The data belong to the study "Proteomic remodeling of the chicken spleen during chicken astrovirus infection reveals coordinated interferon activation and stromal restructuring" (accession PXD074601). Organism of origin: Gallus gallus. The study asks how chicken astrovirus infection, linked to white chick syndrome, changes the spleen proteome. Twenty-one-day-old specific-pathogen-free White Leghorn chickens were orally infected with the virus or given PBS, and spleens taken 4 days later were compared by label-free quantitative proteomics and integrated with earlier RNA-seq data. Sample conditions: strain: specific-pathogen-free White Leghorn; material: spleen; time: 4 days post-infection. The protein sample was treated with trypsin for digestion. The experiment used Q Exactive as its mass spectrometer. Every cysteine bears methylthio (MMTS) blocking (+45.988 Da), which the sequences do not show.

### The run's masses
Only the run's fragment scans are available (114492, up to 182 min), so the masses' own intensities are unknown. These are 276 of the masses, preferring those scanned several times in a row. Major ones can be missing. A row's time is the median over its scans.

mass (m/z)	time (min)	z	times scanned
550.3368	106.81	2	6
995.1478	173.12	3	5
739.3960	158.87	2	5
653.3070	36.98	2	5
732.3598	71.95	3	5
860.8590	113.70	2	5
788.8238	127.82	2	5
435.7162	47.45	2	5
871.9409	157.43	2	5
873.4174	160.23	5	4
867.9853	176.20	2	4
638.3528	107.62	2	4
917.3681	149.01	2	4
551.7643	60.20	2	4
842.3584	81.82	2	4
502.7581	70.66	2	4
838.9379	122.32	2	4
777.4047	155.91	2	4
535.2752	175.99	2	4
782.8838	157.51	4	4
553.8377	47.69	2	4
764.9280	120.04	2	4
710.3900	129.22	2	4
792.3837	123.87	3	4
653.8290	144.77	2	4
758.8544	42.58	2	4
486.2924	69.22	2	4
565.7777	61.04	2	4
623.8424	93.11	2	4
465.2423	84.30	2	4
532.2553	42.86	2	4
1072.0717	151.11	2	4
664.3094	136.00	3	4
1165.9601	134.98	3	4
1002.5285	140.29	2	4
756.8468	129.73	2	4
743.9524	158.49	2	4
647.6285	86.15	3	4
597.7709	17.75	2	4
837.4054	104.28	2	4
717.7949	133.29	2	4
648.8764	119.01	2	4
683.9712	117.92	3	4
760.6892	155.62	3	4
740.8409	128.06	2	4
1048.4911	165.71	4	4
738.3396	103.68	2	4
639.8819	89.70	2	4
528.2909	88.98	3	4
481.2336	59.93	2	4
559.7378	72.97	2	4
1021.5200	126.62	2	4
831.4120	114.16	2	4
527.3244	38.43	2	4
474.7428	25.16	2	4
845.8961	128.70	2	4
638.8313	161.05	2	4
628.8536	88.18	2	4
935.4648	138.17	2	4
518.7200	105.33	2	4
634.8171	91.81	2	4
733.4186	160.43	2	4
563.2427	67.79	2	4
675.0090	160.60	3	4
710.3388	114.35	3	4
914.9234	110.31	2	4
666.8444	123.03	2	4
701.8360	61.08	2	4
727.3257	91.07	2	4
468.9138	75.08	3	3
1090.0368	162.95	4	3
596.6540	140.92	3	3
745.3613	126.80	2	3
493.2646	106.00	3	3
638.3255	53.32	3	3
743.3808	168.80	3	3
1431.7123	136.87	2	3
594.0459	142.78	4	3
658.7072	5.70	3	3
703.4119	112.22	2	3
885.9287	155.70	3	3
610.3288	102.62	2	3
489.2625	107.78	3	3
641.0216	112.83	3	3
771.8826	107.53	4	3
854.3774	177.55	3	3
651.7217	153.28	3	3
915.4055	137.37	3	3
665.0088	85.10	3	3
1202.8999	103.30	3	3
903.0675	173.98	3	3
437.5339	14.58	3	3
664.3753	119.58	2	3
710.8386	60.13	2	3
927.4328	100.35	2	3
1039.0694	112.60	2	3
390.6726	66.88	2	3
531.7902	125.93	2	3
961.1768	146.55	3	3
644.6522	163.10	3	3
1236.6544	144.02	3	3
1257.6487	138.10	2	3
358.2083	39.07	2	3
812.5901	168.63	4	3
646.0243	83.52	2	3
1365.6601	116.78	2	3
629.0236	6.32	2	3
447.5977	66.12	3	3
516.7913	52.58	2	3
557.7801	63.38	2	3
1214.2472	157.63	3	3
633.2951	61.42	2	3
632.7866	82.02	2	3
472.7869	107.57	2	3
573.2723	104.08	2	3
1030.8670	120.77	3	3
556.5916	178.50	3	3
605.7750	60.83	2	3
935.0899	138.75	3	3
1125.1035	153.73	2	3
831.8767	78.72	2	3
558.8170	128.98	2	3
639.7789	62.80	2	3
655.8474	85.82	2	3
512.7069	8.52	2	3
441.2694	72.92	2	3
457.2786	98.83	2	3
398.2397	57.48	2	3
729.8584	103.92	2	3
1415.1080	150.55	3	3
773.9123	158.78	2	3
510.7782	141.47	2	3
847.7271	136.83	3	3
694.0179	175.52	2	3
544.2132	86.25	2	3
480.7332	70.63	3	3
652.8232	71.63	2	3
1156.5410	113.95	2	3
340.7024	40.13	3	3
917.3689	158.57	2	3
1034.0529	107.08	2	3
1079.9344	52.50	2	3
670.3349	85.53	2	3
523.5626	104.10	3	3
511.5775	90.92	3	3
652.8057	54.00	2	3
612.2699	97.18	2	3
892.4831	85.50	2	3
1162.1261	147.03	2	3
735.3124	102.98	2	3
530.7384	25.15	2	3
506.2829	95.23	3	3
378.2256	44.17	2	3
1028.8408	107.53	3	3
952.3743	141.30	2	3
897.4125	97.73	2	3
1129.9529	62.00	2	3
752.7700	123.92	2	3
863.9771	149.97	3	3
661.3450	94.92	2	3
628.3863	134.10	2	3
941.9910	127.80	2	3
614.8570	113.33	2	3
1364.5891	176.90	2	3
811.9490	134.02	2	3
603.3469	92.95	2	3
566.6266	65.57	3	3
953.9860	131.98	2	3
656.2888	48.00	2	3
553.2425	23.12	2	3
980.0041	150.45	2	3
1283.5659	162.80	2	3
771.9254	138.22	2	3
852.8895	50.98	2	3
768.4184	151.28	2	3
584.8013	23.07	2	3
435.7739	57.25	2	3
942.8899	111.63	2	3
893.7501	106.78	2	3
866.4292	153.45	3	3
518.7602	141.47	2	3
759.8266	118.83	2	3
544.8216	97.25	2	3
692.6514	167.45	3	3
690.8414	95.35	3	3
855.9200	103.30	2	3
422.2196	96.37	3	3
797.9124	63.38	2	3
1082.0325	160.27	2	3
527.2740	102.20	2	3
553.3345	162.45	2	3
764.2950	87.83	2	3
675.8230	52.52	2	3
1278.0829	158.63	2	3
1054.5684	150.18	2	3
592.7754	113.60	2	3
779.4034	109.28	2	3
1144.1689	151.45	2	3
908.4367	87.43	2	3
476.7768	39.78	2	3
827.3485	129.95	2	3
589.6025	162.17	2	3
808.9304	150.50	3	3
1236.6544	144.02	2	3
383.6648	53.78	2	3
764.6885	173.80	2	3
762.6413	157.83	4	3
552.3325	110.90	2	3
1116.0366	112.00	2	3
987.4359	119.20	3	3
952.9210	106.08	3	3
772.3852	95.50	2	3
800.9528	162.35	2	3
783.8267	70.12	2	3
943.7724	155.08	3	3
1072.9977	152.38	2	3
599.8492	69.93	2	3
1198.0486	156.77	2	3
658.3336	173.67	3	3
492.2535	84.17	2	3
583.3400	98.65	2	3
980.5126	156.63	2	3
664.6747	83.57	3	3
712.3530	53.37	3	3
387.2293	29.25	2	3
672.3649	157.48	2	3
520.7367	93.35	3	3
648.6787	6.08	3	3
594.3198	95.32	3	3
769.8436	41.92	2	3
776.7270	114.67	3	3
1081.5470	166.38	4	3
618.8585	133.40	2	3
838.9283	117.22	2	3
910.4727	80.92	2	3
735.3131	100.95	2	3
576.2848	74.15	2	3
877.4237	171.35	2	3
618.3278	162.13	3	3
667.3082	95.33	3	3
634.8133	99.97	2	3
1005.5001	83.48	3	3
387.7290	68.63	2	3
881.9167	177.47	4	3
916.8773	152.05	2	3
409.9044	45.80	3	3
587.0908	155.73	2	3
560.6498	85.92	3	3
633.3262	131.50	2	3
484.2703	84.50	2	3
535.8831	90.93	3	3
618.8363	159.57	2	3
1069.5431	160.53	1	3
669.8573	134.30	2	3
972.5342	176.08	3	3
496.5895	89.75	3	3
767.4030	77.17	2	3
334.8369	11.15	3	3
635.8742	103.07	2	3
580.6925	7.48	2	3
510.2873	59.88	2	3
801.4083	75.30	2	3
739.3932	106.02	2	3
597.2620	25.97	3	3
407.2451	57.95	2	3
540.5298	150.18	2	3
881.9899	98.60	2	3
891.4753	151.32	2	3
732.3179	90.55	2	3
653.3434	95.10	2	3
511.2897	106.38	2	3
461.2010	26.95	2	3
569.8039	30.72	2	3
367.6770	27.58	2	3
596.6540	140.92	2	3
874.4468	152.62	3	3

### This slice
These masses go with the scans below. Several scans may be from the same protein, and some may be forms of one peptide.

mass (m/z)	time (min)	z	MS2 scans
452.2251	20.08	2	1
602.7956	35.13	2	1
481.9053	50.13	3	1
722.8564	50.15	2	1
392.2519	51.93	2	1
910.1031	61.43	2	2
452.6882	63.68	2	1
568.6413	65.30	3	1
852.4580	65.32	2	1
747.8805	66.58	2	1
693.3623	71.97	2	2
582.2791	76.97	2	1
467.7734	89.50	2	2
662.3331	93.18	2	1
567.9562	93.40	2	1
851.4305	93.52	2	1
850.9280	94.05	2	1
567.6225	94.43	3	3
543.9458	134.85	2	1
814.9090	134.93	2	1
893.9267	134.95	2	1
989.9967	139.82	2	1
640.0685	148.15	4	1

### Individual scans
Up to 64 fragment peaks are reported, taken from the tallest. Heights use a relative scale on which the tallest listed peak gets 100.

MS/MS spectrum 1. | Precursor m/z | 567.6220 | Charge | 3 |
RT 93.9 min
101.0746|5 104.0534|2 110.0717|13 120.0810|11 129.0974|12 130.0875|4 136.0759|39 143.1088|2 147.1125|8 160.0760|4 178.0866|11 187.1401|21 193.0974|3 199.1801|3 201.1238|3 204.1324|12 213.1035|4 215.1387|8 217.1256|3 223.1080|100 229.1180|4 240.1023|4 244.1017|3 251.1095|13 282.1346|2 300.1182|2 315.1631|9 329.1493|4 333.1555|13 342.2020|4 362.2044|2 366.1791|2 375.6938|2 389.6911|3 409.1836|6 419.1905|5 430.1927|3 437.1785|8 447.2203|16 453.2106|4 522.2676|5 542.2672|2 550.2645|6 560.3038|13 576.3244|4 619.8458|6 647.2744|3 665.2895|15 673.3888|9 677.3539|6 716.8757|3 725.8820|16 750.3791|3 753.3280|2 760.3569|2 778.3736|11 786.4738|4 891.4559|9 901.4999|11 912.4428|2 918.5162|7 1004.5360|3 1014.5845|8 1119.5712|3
Peak annotations: 110.0717: immonium H, 130.0875: y1-NH3, 136.0759: immonium Y, 147.1125: y1, 201.1238: int LD-CO, 204.1324: y2, 223.1080: a2, 229.1180: int LD, 300.1182: int PDS, 315.1631: y3-NH3, 342.2020: int LDI, 366.1791: int HLD, 430.1927: y4-NH3, 437.1785: int PDSH, 447.2203: y4, 453.2106: int DSHL, 550.2645: int PDSHL, 560.3038: y5, 576.3244: y10^2, 619.8458: y11^2, 665.2895: int PDSHLD, 673.3888: y6, 677.3539: y12^2, 716.8757: y13-H2O^2, 725.8820: y13^2, 786.4738: y7, 901.4999: y8, 1014.5845: y9
Best candidate: SYPDSHLDILIDQGK
Estimated confidence: 99%
Protein: S-formylglutathione hydrolase (ESD, A0A8V0XAV4)

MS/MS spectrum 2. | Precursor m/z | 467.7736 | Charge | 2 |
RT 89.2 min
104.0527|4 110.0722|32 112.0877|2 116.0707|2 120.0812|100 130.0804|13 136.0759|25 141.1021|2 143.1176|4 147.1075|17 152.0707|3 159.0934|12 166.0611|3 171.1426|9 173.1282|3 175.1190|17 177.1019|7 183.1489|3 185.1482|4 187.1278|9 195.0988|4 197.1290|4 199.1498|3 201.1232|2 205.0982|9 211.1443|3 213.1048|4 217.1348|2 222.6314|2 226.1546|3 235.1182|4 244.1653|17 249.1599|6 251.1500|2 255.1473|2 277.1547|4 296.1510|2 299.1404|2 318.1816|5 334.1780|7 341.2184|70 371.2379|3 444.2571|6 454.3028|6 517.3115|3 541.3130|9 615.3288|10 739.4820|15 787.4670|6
Peak annotations: 120.0812: immonium F, 136.0759: immonium Y, 177.1019: a2, 183.1489: int LP-CO, 205.0982: b2, 211.1443: int LP, 226.1546: y2-H2O, 244.1653: y2, 249.1599: int IY-CO, 277.1547: int IY, 318.1816: b3, 334.1780: int GIY, 341.2184: y3, 454.3028: y4, 787.4670: y7
Best candidate: FGIYLPPK
Estimated confidence: 99%
Protein: S-formylglutathione hydrolase (ESD, A0A8V0XAV4)

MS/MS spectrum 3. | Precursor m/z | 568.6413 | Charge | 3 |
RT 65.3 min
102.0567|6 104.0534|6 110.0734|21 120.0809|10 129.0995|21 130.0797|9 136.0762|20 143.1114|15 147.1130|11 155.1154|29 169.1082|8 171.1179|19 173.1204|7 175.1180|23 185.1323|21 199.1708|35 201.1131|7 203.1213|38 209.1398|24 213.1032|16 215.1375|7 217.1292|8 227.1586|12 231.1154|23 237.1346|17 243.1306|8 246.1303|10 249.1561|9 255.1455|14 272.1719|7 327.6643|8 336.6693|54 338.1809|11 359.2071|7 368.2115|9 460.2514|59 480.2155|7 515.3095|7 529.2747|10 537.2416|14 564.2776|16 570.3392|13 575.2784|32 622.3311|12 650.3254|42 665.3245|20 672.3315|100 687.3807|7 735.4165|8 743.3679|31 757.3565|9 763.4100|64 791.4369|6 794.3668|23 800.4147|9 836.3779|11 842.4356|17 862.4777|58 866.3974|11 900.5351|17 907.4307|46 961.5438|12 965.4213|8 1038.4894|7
Peak annotations: 110.0734: immonium H, 175.1180: y1, 255.1455: y2-NH3, 272.1719: y2, 327.6643: y6-H2O^2, 336.6693: y6^2, 359.2071: y3, 460.2514: y4, 480.2155: b5, 537.2416: b6, 575.2784: y5, 622.3311: a7, 650.3254: b7, 672.3315: y6, 735.4165: a8, 743.3679: y7, 763.4100: b8, 842.4356: y8, 862.4777: b9, 961.5438: b10
Best candidate: AAAEHGLIVVAPDTSPR
Estimated confidence: 99%
Protein: S-formylglutathione hydrolase (ESD, A0A8V0XAV4)

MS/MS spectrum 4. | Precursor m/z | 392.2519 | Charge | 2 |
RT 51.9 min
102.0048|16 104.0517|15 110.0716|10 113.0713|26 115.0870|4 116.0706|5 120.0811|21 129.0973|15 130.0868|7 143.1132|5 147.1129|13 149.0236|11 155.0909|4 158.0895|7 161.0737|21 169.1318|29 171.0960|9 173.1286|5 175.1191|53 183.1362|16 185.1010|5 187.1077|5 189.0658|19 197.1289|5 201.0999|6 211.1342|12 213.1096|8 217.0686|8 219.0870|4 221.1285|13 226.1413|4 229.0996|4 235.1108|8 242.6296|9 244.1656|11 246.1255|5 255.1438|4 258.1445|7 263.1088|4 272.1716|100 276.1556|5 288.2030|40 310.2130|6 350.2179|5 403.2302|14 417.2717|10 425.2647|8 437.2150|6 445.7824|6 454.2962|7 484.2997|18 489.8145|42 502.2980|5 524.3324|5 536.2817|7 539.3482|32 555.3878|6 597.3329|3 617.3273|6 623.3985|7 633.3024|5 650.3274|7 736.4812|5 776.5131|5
Peak annotations: nothing assigned
Best candidate: unidentified

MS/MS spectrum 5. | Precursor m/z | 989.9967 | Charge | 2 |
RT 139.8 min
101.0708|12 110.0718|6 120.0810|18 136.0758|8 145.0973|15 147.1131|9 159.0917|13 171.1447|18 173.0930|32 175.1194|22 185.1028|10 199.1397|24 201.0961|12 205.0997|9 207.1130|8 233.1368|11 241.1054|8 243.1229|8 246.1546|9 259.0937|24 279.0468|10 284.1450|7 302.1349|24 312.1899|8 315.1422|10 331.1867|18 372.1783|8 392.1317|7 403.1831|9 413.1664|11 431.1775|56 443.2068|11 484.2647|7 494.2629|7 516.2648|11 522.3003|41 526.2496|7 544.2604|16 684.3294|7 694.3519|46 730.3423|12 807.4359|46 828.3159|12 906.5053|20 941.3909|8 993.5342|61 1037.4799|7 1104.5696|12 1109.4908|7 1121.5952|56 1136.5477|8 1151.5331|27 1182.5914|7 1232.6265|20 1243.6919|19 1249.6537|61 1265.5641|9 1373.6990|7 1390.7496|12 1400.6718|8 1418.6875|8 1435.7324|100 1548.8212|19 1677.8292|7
Peak annotations: 101.0708: immonium Q, 136.0758: immonium Y, 145.0973: a2, 159.0917: immonium W, 173.0930: b2, 175.1194: y1, 246.1546: y2, 259.0937: int EE, 302.1349: b3, 372.1783: int EEI, 403.1831: a4, 413.1664: b4-H2O, 431.1775: b4, 443.2068: int WQQ, 516.2648: a5, 522.3003: y4, 526.2496: b5-H2O, 544.2604: b5, 694.3519: y6, 730.3423: b6, 807.4359: y7, 906.5053: y8, 993.5342: y9, 1104.5696: y10-NH3, 1121.5952: y10, 1232.6265: y11-NH3, 1249.6537: y11, 1435.7324: y12, 1548.8212: y13
Best candidate: TAEEIWQQSVIGDYLAR
Estimated confidence: 99%
Protein: Nucleolar transcription factor 1 (UBTF, A0A8V1A889)

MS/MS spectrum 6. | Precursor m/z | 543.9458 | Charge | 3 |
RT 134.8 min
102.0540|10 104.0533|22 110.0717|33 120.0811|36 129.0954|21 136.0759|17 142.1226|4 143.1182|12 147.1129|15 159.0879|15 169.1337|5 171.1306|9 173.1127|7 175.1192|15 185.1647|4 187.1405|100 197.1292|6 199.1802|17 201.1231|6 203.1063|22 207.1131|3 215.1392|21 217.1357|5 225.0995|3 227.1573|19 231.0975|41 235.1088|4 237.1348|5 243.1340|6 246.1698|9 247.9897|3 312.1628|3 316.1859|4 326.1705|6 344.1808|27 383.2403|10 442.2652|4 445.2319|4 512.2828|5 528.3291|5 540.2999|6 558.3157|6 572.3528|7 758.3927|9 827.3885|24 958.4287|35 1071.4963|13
Peak annotations: 102.0540: immonium E, 104.0533: immonium M, 110.0717: immonium H, 147.1129: y1, 197.1292: b2-H2O, 215.1392: b2, 231.0975: int TE, 237.1348: int HV, 243.1340: int EL, 312.1628: y5-H2O^2, 316.1859: b3, 326.1705: int LTE-H2O, 344.1808: int LTE, 383.2403: y3, 445.2319: b4, 512.2828: y4, 540.2999: b5-H2O, 558.3157: b5, 827.3885: y7, 958.4287: y8
Best candidate: TLTELIMDAEEHVK with an M+1 precursor
Estimated confidence: 99%
Protein: Nucleolar transcription factor 1 (UBTF, A0A8V1A889)

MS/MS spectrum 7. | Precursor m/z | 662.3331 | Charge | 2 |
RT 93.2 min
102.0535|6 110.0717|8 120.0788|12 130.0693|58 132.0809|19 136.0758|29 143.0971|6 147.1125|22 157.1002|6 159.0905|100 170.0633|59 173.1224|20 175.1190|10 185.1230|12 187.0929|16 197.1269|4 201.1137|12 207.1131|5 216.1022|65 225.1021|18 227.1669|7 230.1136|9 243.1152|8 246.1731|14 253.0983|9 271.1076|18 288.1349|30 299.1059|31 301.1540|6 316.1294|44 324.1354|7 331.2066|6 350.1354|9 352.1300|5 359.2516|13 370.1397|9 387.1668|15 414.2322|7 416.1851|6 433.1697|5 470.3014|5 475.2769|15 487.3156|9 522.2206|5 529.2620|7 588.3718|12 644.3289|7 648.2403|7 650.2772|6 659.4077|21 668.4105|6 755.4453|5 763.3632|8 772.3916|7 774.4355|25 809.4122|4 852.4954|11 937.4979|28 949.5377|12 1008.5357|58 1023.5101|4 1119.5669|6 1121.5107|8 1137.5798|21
Peak annotations: 102.0535: immonium E, 136.0758: immonium Y, 147.1125: y1, 159.0905: immonium W, 230.1136: int TQ, 288.1349: a2, 316.1294: b2, 350.1354: int AYD, 387.1668: b3, 414.2322: int ATQL, 470.3014: y4-NH3, 588.3718: y5, 659.4077: y6, 774.4355: y7, 937.4979: y8, 1008.5357: y9, 1119.5669: y10-H2O, 1137.5798: y10
Best candidate: WEAYDATQLVK
Estimated confidence: 99%
Protein: S-formylglutathione hydrolase (ESD, A0A8V0XAV4)

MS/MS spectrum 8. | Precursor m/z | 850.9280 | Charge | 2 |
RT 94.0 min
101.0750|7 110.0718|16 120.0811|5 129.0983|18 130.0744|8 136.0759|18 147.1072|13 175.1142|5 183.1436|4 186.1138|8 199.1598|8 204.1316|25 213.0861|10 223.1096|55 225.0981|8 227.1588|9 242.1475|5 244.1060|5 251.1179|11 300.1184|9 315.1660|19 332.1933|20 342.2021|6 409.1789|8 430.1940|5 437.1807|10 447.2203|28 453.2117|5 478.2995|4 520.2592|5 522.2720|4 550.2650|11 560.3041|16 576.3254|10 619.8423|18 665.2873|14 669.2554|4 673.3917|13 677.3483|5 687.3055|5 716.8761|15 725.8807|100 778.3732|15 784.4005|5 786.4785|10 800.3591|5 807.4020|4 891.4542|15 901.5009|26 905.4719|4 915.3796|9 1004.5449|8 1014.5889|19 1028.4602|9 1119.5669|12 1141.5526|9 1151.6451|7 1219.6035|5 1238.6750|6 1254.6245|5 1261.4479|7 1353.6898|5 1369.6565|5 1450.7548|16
Same neutral mass as scan 1, at another charge and at about the same time. Shared peaks include that scan's y6, y7, y8, y9, y10^2, y11^2, y12^2 and y13^2.
Peak annotations: 110.0718: immonium H, 136.0759: immonium Y, 204.1316: y2, 213.0861: int PD, 223.1096: a2, 225.0981: int SH, 300.1184: int PDS, 315.1660: y3-NH3, 332.1933: y3, 342.2021: int LDI, 430.1940: y4-NH3, 437.1807: int PDSH, 447.2203: y4, 453.2117: int DSHL, 550.2650: int PDSHL, 560.3041: y5, 576.3254: y10^2, 619.8423: y11^2, 665.2873: int PDSHLD, 669.2554: b6-H2O, 673.3917: y6, 677.3483: y12^2, 716.8761: y13-H2O^2, 725.8807: y13^2, 786.4785: y7, 800.3591: b7, 807.4020: y14^2, 901.5009: y8, 915.3796: b8, 1014.5889: y9, 1028.4602: b9, 1141.5526: b10, 1151.6451: y10, 1238.6750: y11, 1254.6245: b11, 1353.6898: y12, 1369.6565: b12, 1450.7548: y13
Best candidate: SYPDSHLDILIDQGK
Estimated confidence: 99%
Protein: S-formylglutathione hydrolase (ESD, A0A8V0XAV4)

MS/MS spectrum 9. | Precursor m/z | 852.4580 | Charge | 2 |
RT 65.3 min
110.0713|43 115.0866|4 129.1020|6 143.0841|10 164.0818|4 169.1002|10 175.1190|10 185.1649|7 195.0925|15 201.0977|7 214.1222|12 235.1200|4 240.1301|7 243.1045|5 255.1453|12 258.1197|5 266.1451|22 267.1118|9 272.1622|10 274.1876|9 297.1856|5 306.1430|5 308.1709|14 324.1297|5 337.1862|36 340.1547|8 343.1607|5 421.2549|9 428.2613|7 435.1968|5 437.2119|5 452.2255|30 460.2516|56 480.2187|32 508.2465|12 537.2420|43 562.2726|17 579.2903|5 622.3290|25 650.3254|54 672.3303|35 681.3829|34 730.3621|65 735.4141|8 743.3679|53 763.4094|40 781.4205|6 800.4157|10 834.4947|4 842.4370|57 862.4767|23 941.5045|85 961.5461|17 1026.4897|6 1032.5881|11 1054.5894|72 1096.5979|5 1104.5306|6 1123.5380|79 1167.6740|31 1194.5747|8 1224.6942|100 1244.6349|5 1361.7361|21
The same neutral mass as scan 3, in a different charge state and at about the same time. Recurring here: that scan's b8, b9, b10, y1, y4, y6, y7 and y8.
Peak annotations: 110.0713: immonium H, 115.0866: a2, 143.0841: b2, 175.1190: y1, 255.1453: y2-NH3, 308.1709: int HGL, 324.1297: int EHG, 343.1607: b4, 421.2549: int HGLI, 437.2119: int EHGL, 452.2255: a5, 460.2516: y4, 480.2187: b5, 537.2420: b6, 622.3290: a7, 650.3254: b7, 672.3303: y6, 681.3829: y13^2, 735.4141: a8, 743.3679: y7, 763.4094: b8, 781.4205: y15^2, 842.4370: y8, 862.4767: b9, 941.5045: y9, 961.5461: b10, 1032.5881: b11, 1054.5894: y10, 1167.6740: y11, 1224.6942: y12
Best candidate: AAAEHGLIVVAPDTSPR
Estimated confidence: 99%
Protein: S-formylglutathione hydrolase (ESD, A0A8V0XAV4)

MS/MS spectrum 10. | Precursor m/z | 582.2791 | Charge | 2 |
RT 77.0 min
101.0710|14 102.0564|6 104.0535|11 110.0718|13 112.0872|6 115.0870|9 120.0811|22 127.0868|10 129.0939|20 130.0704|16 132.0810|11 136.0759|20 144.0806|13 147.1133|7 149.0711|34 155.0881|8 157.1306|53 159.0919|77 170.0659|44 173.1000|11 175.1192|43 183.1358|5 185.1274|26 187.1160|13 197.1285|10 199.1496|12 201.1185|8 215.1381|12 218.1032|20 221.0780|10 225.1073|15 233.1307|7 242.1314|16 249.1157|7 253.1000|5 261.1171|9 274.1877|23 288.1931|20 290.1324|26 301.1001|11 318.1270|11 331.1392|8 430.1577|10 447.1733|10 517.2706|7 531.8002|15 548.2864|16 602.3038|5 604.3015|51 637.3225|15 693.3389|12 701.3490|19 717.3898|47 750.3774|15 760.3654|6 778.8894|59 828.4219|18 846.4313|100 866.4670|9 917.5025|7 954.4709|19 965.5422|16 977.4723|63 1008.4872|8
Peak annotations: 102.0564: immonium E, 104.0535: immonium M, 112.0872: immonium R-NH3, 159.0919: immonium W, 175.1192: y1, 274.1877: y2, 290.1324: a2, 318.1270: b2, 447.1733: b3, 517.2706: y4, 604.3015: y5, 717.3898: y6, 828.4219: y7-H2O, 846.4313: y7, 977.4723: y8
Best candidate: WMEISNEVR
Estimated confidence: 99%
Protein: Nucleolar transcription factor 1 (UBTF, A0A8V1A889)

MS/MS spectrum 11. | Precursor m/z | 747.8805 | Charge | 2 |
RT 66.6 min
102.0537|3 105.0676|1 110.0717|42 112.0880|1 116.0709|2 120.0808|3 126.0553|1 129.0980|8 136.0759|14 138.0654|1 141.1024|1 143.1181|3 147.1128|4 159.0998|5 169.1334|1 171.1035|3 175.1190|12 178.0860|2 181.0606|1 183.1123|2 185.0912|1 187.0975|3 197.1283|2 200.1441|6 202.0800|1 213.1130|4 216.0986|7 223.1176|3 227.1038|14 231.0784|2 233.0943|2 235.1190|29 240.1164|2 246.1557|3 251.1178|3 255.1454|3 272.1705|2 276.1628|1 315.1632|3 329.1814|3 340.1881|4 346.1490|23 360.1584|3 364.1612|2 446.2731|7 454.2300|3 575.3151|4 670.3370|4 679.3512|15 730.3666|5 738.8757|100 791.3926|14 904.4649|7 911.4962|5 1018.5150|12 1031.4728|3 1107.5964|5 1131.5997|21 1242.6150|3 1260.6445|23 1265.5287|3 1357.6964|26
Peak annotations: 102.0537: immonium E, 110.0717: immonium H, 112.0880: immonium R-NH3, 175.1190: y1, 227.1038: int PE, 235.1190: b2, 340.1881: int PEL, 346.1490: b3-H2O, 364.1612: b3, 446.2731: y4, 454.2300: int PELN, 575.3151: y5, 679.3512: y12^2, 738.8757: prec-H2O^2, 904.4649: y8, 1018.5150: y9, 1031.4728: b9-H2O, 1131.5997: y10, 1260.6445: y11, 1357.6964: y12
Best candidate: HPELNLSEEGITR
Estimated confidence: 99%
Protein: Nucleolar transcription factor 1 (UBTF, A0A8V1A889)

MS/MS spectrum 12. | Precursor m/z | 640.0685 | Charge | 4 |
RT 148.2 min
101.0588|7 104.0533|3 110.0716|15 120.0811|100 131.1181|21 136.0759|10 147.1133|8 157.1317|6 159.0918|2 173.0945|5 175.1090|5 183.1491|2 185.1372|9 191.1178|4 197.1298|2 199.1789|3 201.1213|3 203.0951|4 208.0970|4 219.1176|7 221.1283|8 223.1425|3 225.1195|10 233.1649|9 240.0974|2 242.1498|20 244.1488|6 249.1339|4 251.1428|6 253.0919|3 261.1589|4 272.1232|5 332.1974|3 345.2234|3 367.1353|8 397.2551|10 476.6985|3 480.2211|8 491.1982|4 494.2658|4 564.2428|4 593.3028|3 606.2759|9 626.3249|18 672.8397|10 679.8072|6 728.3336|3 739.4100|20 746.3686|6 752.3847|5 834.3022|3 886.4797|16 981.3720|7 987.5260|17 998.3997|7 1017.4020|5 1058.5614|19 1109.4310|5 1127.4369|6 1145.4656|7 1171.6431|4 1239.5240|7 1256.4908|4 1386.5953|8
Peak annotations: 110.0716: immonium H, 120.0811: immonium F, 136.0759: immonium Y, 147.1133: y1, 225.1195: b2-NH3, 233.1649: int FI-CO, 242.1498: b2, 253.0919: int DH, 261.1589: int FI, 332.1974: int FIA, 367.1353: int NDH, 397.2551: y3, 480.2211: int INDH, 494.2658: y8^2, 626.3249: y5, 739.4100: y6, 886.4797: y7, 987.5260: y8, 1058.5614: y9, 1171.6431: y10, 1386.5953: b11
Best candidate: LQQGYDHSYFFIATFINDHIK
Estimated confidence: 99%
Protein: S-formylglutathione hydrolase (ESD, A0A8V0XAV4)

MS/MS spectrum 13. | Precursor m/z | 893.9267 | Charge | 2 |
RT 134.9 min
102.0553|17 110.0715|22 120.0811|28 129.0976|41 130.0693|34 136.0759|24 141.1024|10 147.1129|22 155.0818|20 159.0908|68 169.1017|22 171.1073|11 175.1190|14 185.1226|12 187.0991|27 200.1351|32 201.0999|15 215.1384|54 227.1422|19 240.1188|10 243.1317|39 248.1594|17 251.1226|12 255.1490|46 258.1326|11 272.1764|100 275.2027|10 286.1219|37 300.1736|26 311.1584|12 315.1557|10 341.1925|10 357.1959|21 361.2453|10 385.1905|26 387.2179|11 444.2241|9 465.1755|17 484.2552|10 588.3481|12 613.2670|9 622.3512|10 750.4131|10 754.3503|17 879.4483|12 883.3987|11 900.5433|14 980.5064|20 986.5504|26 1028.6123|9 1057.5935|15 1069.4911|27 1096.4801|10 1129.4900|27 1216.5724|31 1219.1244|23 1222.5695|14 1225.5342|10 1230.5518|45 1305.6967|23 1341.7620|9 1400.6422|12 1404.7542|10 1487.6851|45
Peak annotations: 102.0553: immonium E, 120.0811: immonium F, 147.1129: y1, 159.0908: immonium W, 248.1594: y2, 272.1764: a2, 300.1736: b2, 361.2453: y3, 444.2241: b4, 622.3512: y5, 750.4131: y6, 879.4483: y7, 980.5064: y8, 1129.4900: y9, 1230.5518: y10, 1400.6422: y12, 1487.6851: y13
Best candidate: WLSGLTCTEQNFITK
Estimated confidence: 99%
Protein: S-formylglutathione hydrolase (ESD, A0A8V0XAV4)

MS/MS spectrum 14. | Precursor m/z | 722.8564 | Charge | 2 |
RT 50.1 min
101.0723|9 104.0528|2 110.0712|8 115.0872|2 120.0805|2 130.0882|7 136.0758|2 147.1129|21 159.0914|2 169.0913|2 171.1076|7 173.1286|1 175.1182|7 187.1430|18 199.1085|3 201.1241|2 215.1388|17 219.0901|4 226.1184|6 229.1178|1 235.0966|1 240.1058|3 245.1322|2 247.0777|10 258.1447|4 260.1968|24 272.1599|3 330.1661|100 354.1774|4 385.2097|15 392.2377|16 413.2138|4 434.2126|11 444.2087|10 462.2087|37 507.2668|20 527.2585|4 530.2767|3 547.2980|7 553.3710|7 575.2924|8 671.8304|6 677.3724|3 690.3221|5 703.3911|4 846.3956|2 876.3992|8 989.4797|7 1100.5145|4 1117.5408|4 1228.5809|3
Peak annotations: 101.0723: immonium Q, 110.0712: immonium H, 130.0882: y1-NH3, 136.0758: immonium Y, 147.1129: y1, 159.0914: immonium W, 199.1085: b2, 258.1447: y2-H2O, 354.1774: int PQQ, 413.2138: y3, 527.2585: y4, 671.8304: y10^2, 690.3221: y5, 876.3992: y6, 989.4797: y7, 1100.5145: y8-NH3, 1117.5408: y8, 1228.5809: y9-NH3
Best candidate: TPQQLWYNHEK with an M+1 precursor
Estimated confidence: 99%
Protein: Nucleolar transcription factor 1 (UBTF, A0A8V1A889)

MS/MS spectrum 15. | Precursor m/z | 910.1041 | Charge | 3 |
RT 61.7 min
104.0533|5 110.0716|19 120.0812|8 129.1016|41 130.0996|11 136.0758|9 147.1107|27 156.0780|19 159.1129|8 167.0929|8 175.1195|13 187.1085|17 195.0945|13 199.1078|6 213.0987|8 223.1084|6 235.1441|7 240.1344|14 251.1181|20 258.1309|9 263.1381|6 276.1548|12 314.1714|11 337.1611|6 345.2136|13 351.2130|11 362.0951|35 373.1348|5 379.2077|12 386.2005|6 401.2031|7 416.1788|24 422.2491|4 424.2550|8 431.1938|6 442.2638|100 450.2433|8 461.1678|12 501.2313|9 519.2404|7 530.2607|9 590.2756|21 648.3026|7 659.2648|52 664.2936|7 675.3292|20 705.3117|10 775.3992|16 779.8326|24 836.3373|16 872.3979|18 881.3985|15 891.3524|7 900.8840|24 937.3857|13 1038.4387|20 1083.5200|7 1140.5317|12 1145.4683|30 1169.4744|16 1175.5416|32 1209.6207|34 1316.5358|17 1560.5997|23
Peak annotations: nothing assigned
Best candidate: unidentified
Several fragments fit a peptide of similar m/z: KQEDFMTTMDANEEK [z=2] - 276.1548: y2, 386.2005: b3, 501.2313: b4, 519.2404: y4, 590.2756: y5, 648.3026: b5, 1038.4387: y9, 1169.4744: y10

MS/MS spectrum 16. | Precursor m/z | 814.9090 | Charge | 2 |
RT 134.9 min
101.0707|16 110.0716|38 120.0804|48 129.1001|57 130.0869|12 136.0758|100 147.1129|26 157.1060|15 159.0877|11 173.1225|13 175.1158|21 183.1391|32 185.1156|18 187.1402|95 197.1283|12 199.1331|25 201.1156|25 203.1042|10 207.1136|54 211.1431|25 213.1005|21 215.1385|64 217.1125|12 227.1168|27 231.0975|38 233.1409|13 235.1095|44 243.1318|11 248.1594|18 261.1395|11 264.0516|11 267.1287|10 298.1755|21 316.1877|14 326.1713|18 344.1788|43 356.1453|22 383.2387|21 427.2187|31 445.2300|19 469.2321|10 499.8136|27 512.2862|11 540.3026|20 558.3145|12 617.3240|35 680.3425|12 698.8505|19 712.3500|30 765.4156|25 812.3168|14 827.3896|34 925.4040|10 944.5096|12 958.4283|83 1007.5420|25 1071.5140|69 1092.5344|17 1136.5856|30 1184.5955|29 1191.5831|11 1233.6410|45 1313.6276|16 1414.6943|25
Peak annotations: 110.0716: immonium H, 130.0869: y1-NH3, 147.1129: y1, 197.1283: b2-H2O, 215.1385: b2, 298.1755: b3-H2O, 316.1877: b3, 326.1713: int LTE-H2O, 344.1788: int LTE, 383.2387: y3, 427.2187: b4-H2O, 445.2300: b4, 512.2862: y4, 540.3026: b5-H2O, 558.3145: b5, 698.8505: y12-H2O^2, 827.3896: y7, 958.4283: y8, 1071.5140: y9, 1184.5955: y10, 1313.6276: y11, 1414.6943: y12
Best candidate: TLTELIMDAEEHVK
Estimated confidence: 90%
Protein: Nucleolar transcription factor 1 (UBTF, A0A8V1A889)

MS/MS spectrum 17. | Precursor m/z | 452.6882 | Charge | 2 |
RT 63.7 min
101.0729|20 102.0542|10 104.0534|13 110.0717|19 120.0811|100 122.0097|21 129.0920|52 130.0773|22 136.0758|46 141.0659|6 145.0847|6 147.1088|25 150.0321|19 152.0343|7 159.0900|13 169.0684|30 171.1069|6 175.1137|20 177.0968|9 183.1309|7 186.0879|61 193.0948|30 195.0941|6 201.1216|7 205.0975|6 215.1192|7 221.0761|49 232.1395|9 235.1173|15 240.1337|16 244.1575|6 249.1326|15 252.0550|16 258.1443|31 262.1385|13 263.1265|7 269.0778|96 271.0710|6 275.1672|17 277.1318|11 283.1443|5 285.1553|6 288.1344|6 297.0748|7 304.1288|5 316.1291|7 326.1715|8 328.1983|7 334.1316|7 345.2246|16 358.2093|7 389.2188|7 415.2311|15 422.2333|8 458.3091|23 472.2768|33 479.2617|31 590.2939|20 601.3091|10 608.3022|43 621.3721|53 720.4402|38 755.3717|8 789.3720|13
Peak annotations: 102.0542: immonium E, 120.0811: immonium F, 122.0097: a1, 240.1337: y4^2, 258.1443: y2-NH3, 269.0778: a2, 275.1672: y2, 297.0748: b2, 422.2333: y3, 479.2617: y4, 590.2939: y5-H2O, 608.3022: y5, 755.3717: y6
Best candidate: CFEGFQK
Estimated confidence: 95%
Protein: S-formylglutathione hydrolase (ESD, A0A8V0XAV4)

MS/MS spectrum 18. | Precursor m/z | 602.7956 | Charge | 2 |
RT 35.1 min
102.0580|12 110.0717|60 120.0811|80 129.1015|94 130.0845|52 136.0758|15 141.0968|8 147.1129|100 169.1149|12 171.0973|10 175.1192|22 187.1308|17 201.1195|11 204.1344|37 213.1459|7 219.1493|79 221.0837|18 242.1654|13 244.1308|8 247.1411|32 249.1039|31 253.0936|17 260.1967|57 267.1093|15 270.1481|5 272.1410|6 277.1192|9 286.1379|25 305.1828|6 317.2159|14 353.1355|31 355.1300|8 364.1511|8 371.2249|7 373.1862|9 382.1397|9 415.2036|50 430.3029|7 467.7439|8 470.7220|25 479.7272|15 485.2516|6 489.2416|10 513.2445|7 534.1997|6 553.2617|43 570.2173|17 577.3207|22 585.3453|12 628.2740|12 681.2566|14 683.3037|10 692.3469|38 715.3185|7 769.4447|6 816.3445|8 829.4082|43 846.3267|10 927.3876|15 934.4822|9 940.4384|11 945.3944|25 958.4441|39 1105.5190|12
Peak annotations: 110.0717: immonium H, 120.0811: immonium F, 129.1015: y1-H2O, 130.0845: y1-NH3, 147.1129: y1, 219.1493: a2, 247.1411: b2, 253.0936: int HD, 260.1967: y2, 267.1093: int EH, 277.1192: int FE, 371.2249: y3-H2O, 415.2036: y7^2, 470.7220: y8-H2O^2, 479.7272: y8^2, 485.2516: a4, 513.2445: b4, 553.2617: y9^2, 577.3207: y5, 628.2740: b5, 692.3469: y6, 816.3445: b7, 829.4082: y7, 927.3876: b8-H2O, 940.4384: y8-H2O, 945.3944: b8, 958.4441: y8, 1105.5190: y9
Best candidate: VFEHDSTELK
Estimated confidence: 99%
Protein: S-formylglutathione hydrolase (ESD, A0A8V0XAV4)

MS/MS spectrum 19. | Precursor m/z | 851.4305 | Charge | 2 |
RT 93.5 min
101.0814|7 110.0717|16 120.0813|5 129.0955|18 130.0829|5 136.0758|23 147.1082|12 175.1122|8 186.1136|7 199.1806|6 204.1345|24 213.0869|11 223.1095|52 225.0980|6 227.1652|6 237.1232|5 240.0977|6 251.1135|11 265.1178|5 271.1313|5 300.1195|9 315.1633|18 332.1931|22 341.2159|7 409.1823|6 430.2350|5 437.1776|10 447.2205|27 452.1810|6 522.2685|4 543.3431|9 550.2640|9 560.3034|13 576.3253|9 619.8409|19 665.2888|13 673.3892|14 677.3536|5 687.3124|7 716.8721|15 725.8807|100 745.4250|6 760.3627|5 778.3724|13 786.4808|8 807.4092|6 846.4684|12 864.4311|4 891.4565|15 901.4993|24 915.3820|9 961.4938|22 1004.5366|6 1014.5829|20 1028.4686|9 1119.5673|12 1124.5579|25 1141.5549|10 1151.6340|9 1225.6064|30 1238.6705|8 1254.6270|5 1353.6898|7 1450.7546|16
Peak annotations: 110.0717: immonium H, 136.0758: immonium Y, 204.1345: y2, 213.0869: int PD, 223.1095: a2, 225.0980: int SH, 300.1195: int PDS, 315.1633: y3-NH3, 332.1931: y3, 437.1776: int PDSH, 447.2205: y4, 550.2640: int PDSHL, 560.3034: y5, 576.3253: y10^2, 619.8409: y11^2, 665.2888: int PDSHLD, 673.3892: y6, 677.3536: y12^2, 716.8721: y13-H2O^2, 725.8807: y13^2, 807.4092: y14^2, 901.4993: y8, 915.3820: b8, 1014.5829: y9, 1028.4686: b9, 1141.5549: b10, 1151.6340: y10, 1238.6705: y11, 1254.6270: b11, 1353.6898: y12, 1450.7546: y13
Best candidate: SYPDSHLDILIDQGK with an M+1 precursor
Estimated confidence: 99%
Protein: S-formylglutathione hydrolase (ESD, A0A8V0XAV4)

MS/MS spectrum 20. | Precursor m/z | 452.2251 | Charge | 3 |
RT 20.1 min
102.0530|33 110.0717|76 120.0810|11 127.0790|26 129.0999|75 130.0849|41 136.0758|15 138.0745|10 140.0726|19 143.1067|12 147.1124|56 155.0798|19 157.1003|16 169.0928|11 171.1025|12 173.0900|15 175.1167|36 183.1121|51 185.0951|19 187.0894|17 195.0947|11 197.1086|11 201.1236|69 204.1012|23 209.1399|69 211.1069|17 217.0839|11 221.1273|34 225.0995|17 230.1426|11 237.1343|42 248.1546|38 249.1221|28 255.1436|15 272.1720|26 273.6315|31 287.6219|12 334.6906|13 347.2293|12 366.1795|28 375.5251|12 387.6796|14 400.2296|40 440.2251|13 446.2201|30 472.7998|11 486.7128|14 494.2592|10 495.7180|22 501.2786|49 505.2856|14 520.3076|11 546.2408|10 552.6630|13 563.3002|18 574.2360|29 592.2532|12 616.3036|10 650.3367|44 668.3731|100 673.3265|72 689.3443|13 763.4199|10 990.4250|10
Peak annotations: 102.0530: a1, 110.0717: immonium H, 130.0849: y1-NH3, 147.1124: y1, 287.6219: b5-H2O^2, 347.2293: y3, 375.5251: y10^3, 387.6796: b7-H2O^2, 446.2201: prec-H2O^3, 494.2592: y9^2, 495.7180: b9-H2O^2, 563.3002: y5, 574.2360: b5-H2O, 592.2532: b5, 650.3367: y6, 763.4199: y7, 990.4250: b9-H2O
Best candidate: ETHSHLSSEVTK
Estimated confidence: 99%
Protein: RAS guanyl releasing protein 3 (RASGRP3, A0A3S5ZPR1)

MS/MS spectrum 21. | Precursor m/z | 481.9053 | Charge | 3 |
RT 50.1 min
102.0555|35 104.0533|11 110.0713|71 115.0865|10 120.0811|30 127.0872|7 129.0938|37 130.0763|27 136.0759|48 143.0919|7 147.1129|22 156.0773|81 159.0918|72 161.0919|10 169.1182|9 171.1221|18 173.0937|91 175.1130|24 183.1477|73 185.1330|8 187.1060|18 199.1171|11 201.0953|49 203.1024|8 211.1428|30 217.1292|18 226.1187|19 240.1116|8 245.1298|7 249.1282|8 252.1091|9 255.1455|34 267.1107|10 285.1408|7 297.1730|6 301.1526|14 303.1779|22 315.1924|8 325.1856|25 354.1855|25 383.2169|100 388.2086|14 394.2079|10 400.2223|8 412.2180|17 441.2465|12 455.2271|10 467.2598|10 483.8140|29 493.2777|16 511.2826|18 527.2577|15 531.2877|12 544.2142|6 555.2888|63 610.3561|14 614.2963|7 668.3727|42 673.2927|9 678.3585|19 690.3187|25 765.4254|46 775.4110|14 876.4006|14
Peak annotations: 102.0555: immonium E, 110.0713: immonium H, 136.0759: immonium Y, 147.1129: y1, 159.0918: immonium W, 455.2271: b4, 527.2577: y4, 614.2963: y9-H2O^2, 673.2927: y5-NH3, 690.3187: y5, 876.4006: y6
Best candidate: TPQQLWYNHEK
Estimated confidence: 99%
Protein: Nucleolar transcription factor 1 (UBTF, A0A8V1A889)

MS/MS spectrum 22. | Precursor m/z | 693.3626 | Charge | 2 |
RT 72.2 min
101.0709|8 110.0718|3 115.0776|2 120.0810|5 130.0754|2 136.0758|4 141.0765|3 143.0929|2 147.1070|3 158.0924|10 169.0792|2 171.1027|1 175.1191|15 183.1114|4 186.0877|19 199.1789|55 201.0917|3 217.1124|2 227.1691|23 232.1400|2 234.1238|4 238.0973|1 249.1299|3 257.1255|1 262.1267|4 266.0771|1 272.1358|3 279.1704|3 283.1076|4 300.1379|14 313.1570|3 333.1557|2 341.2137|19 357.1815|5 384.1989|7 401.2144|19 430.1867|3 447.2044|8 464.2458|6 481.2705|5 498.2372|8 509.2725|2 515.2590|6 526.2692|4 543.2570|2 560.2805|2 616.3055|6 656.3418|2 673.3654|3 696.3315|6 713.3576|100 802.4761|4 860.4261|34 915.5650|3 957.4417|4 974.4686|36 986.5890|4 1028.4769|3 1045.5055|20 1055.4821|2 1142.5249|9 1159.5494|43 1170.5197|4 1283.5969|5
Peak annotations: 120.0810: immonium F, 158.0924: y1-NH3, 175.1191: y1, 186.0877: int NA, 199.1789: a2, 333.1557: int ANF, 357.1815: y6^2, 401.2144: y3, 509.2725: b5-NH3, 515.2590: y4, 616.3055: y5, 656.3418: b6-NH3, 673.3654: b6, 696.3315: y6-NH3, 713.3576: y6, 860.4261: y7, 957.4417: y8-NH3, 974.4686: y8, 1028.4769: y9-NH3, 1045.5055: y9, 1142.5249: y10-NH3, 1159.5494: y10
Best candidate: LINANFPTNPER
Estimated confidence: 99%
Protein: S-formylglutathione hydrolase (ESD, A0A8V0XAV4)

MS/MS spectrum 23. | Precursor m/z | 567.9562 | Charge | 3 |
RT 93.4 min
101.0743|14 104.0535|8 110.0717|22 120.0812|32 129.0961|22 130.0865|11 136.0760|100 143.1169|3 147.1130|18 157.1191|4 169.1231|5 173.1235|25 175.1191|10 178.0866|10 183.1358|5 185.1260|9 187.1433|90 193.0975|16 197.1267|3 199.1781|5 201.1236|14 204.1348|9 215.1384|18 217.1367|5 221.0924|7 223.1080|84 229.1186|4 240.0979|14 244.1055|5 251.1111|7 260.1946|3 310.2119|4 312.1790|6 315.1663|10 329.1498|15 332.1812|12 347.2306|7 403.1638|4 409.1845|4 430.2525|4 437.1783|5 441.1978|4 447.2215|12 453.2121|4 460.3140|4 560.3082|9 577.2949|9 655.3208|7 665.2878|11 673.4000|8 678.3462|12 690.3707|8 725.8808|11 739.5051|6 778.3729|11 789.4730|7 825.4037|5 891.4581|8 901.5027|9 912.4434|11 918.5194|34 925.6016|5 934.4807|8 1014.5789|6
Peak annotations: 110.0717: immonium H, 130.0865: y1-NH3, 136.0760: immonium Y, 147.1130: y1, 204.1348: y2, 223.1080: a2, 315.1663: y3-NH3, 437.1783: int PDSH, 447.2215: y4, 453.2121: int DSHL, 560.3082: y5, 665.2878: int PDSHLD, 673.4000: y6, 725.8808: y13^2, 901.5027: y8, 1014.5789: y9
Best candidate: SYPDSHLDILIDQGK with an M+1 precursor
Estimated confidence: 95%
Protein: S-formylglutathione hydrolase (ESD, A0A8V0XAV4)

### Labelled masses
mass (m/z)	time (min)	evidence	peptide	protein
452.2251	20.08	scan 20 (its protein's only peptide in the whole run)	ETHSHLSSEVTK	RASGRP3 (rests on one peptide)
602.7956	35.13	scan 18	VFEHDSTELK	ESD
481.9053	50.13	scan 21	TPQQLWYNHEK	UBTF
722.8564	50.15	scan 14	TPQQLWYNHEK with an M+1 precursor	UBTF
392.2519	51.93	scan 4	not assigned	-
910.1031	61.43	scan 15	not assigned	-
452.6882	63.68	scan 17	CFEGFQK	ESD
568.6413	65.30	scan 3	AAAEHGLIVVAPDTSPR	ESD
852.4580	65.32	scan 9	AAAEHGLIVVAPDTSPR	ESD
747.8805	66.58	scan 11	HPELNLSEEGITR	UBTF
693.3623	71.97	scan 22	LINANFPTNPER	ESD
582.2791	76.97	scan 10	WMEISNEVR	UBTF
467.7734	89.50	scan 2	FGIYLPPK	ESD
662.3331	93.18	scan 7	WEAYDATQLVK	ESD
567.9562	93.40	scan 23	SYPDSHLDILIDQGK with an M+1 precursor	ESD
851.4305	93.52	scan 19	SYPDSHLDILIDQGK with an M+1 precursor	ESD
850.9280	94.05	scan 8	SYPDSHLDILIDQGK	ESD
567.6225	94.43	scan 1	SYPDSHLDILIDQGK	ESD
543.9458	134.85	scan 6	TLTELIMDAEEHVK with an M+1 precursor	UBTF
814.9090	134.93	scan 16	TLTELIMDAEEHVK	UBTF
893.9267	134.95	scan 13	WLSGLTCTEQNFITK	ESD
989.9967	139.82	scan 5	TAEEIWQQSVIGDYLAR	UBTF
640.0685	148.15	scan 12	LQQGYDHSYFFIATFINDHIK	ESD

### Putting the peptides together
- Scans 1, 2, 3, 7, 8, 9, 12, 13, 17, 18, 19, 22 and 23: 9 peptides of S-formylglutathione hydrolase (ESD, A0A8V0XAV4). These scans cover residues 11-27, 32-39, 50-64, 70-86, 131-142, 186-211 and 241-261 of its 269 residues.
- Scans 5, 6, 10, 11, 14, 16 and 21: 5 peptides of Nucleolar transcription factor 1 (UBTF, A0A8V1A889). These scans cover residues 46-54, 58-71, 175-185, 241-253 and 461-477 of its 774 residues.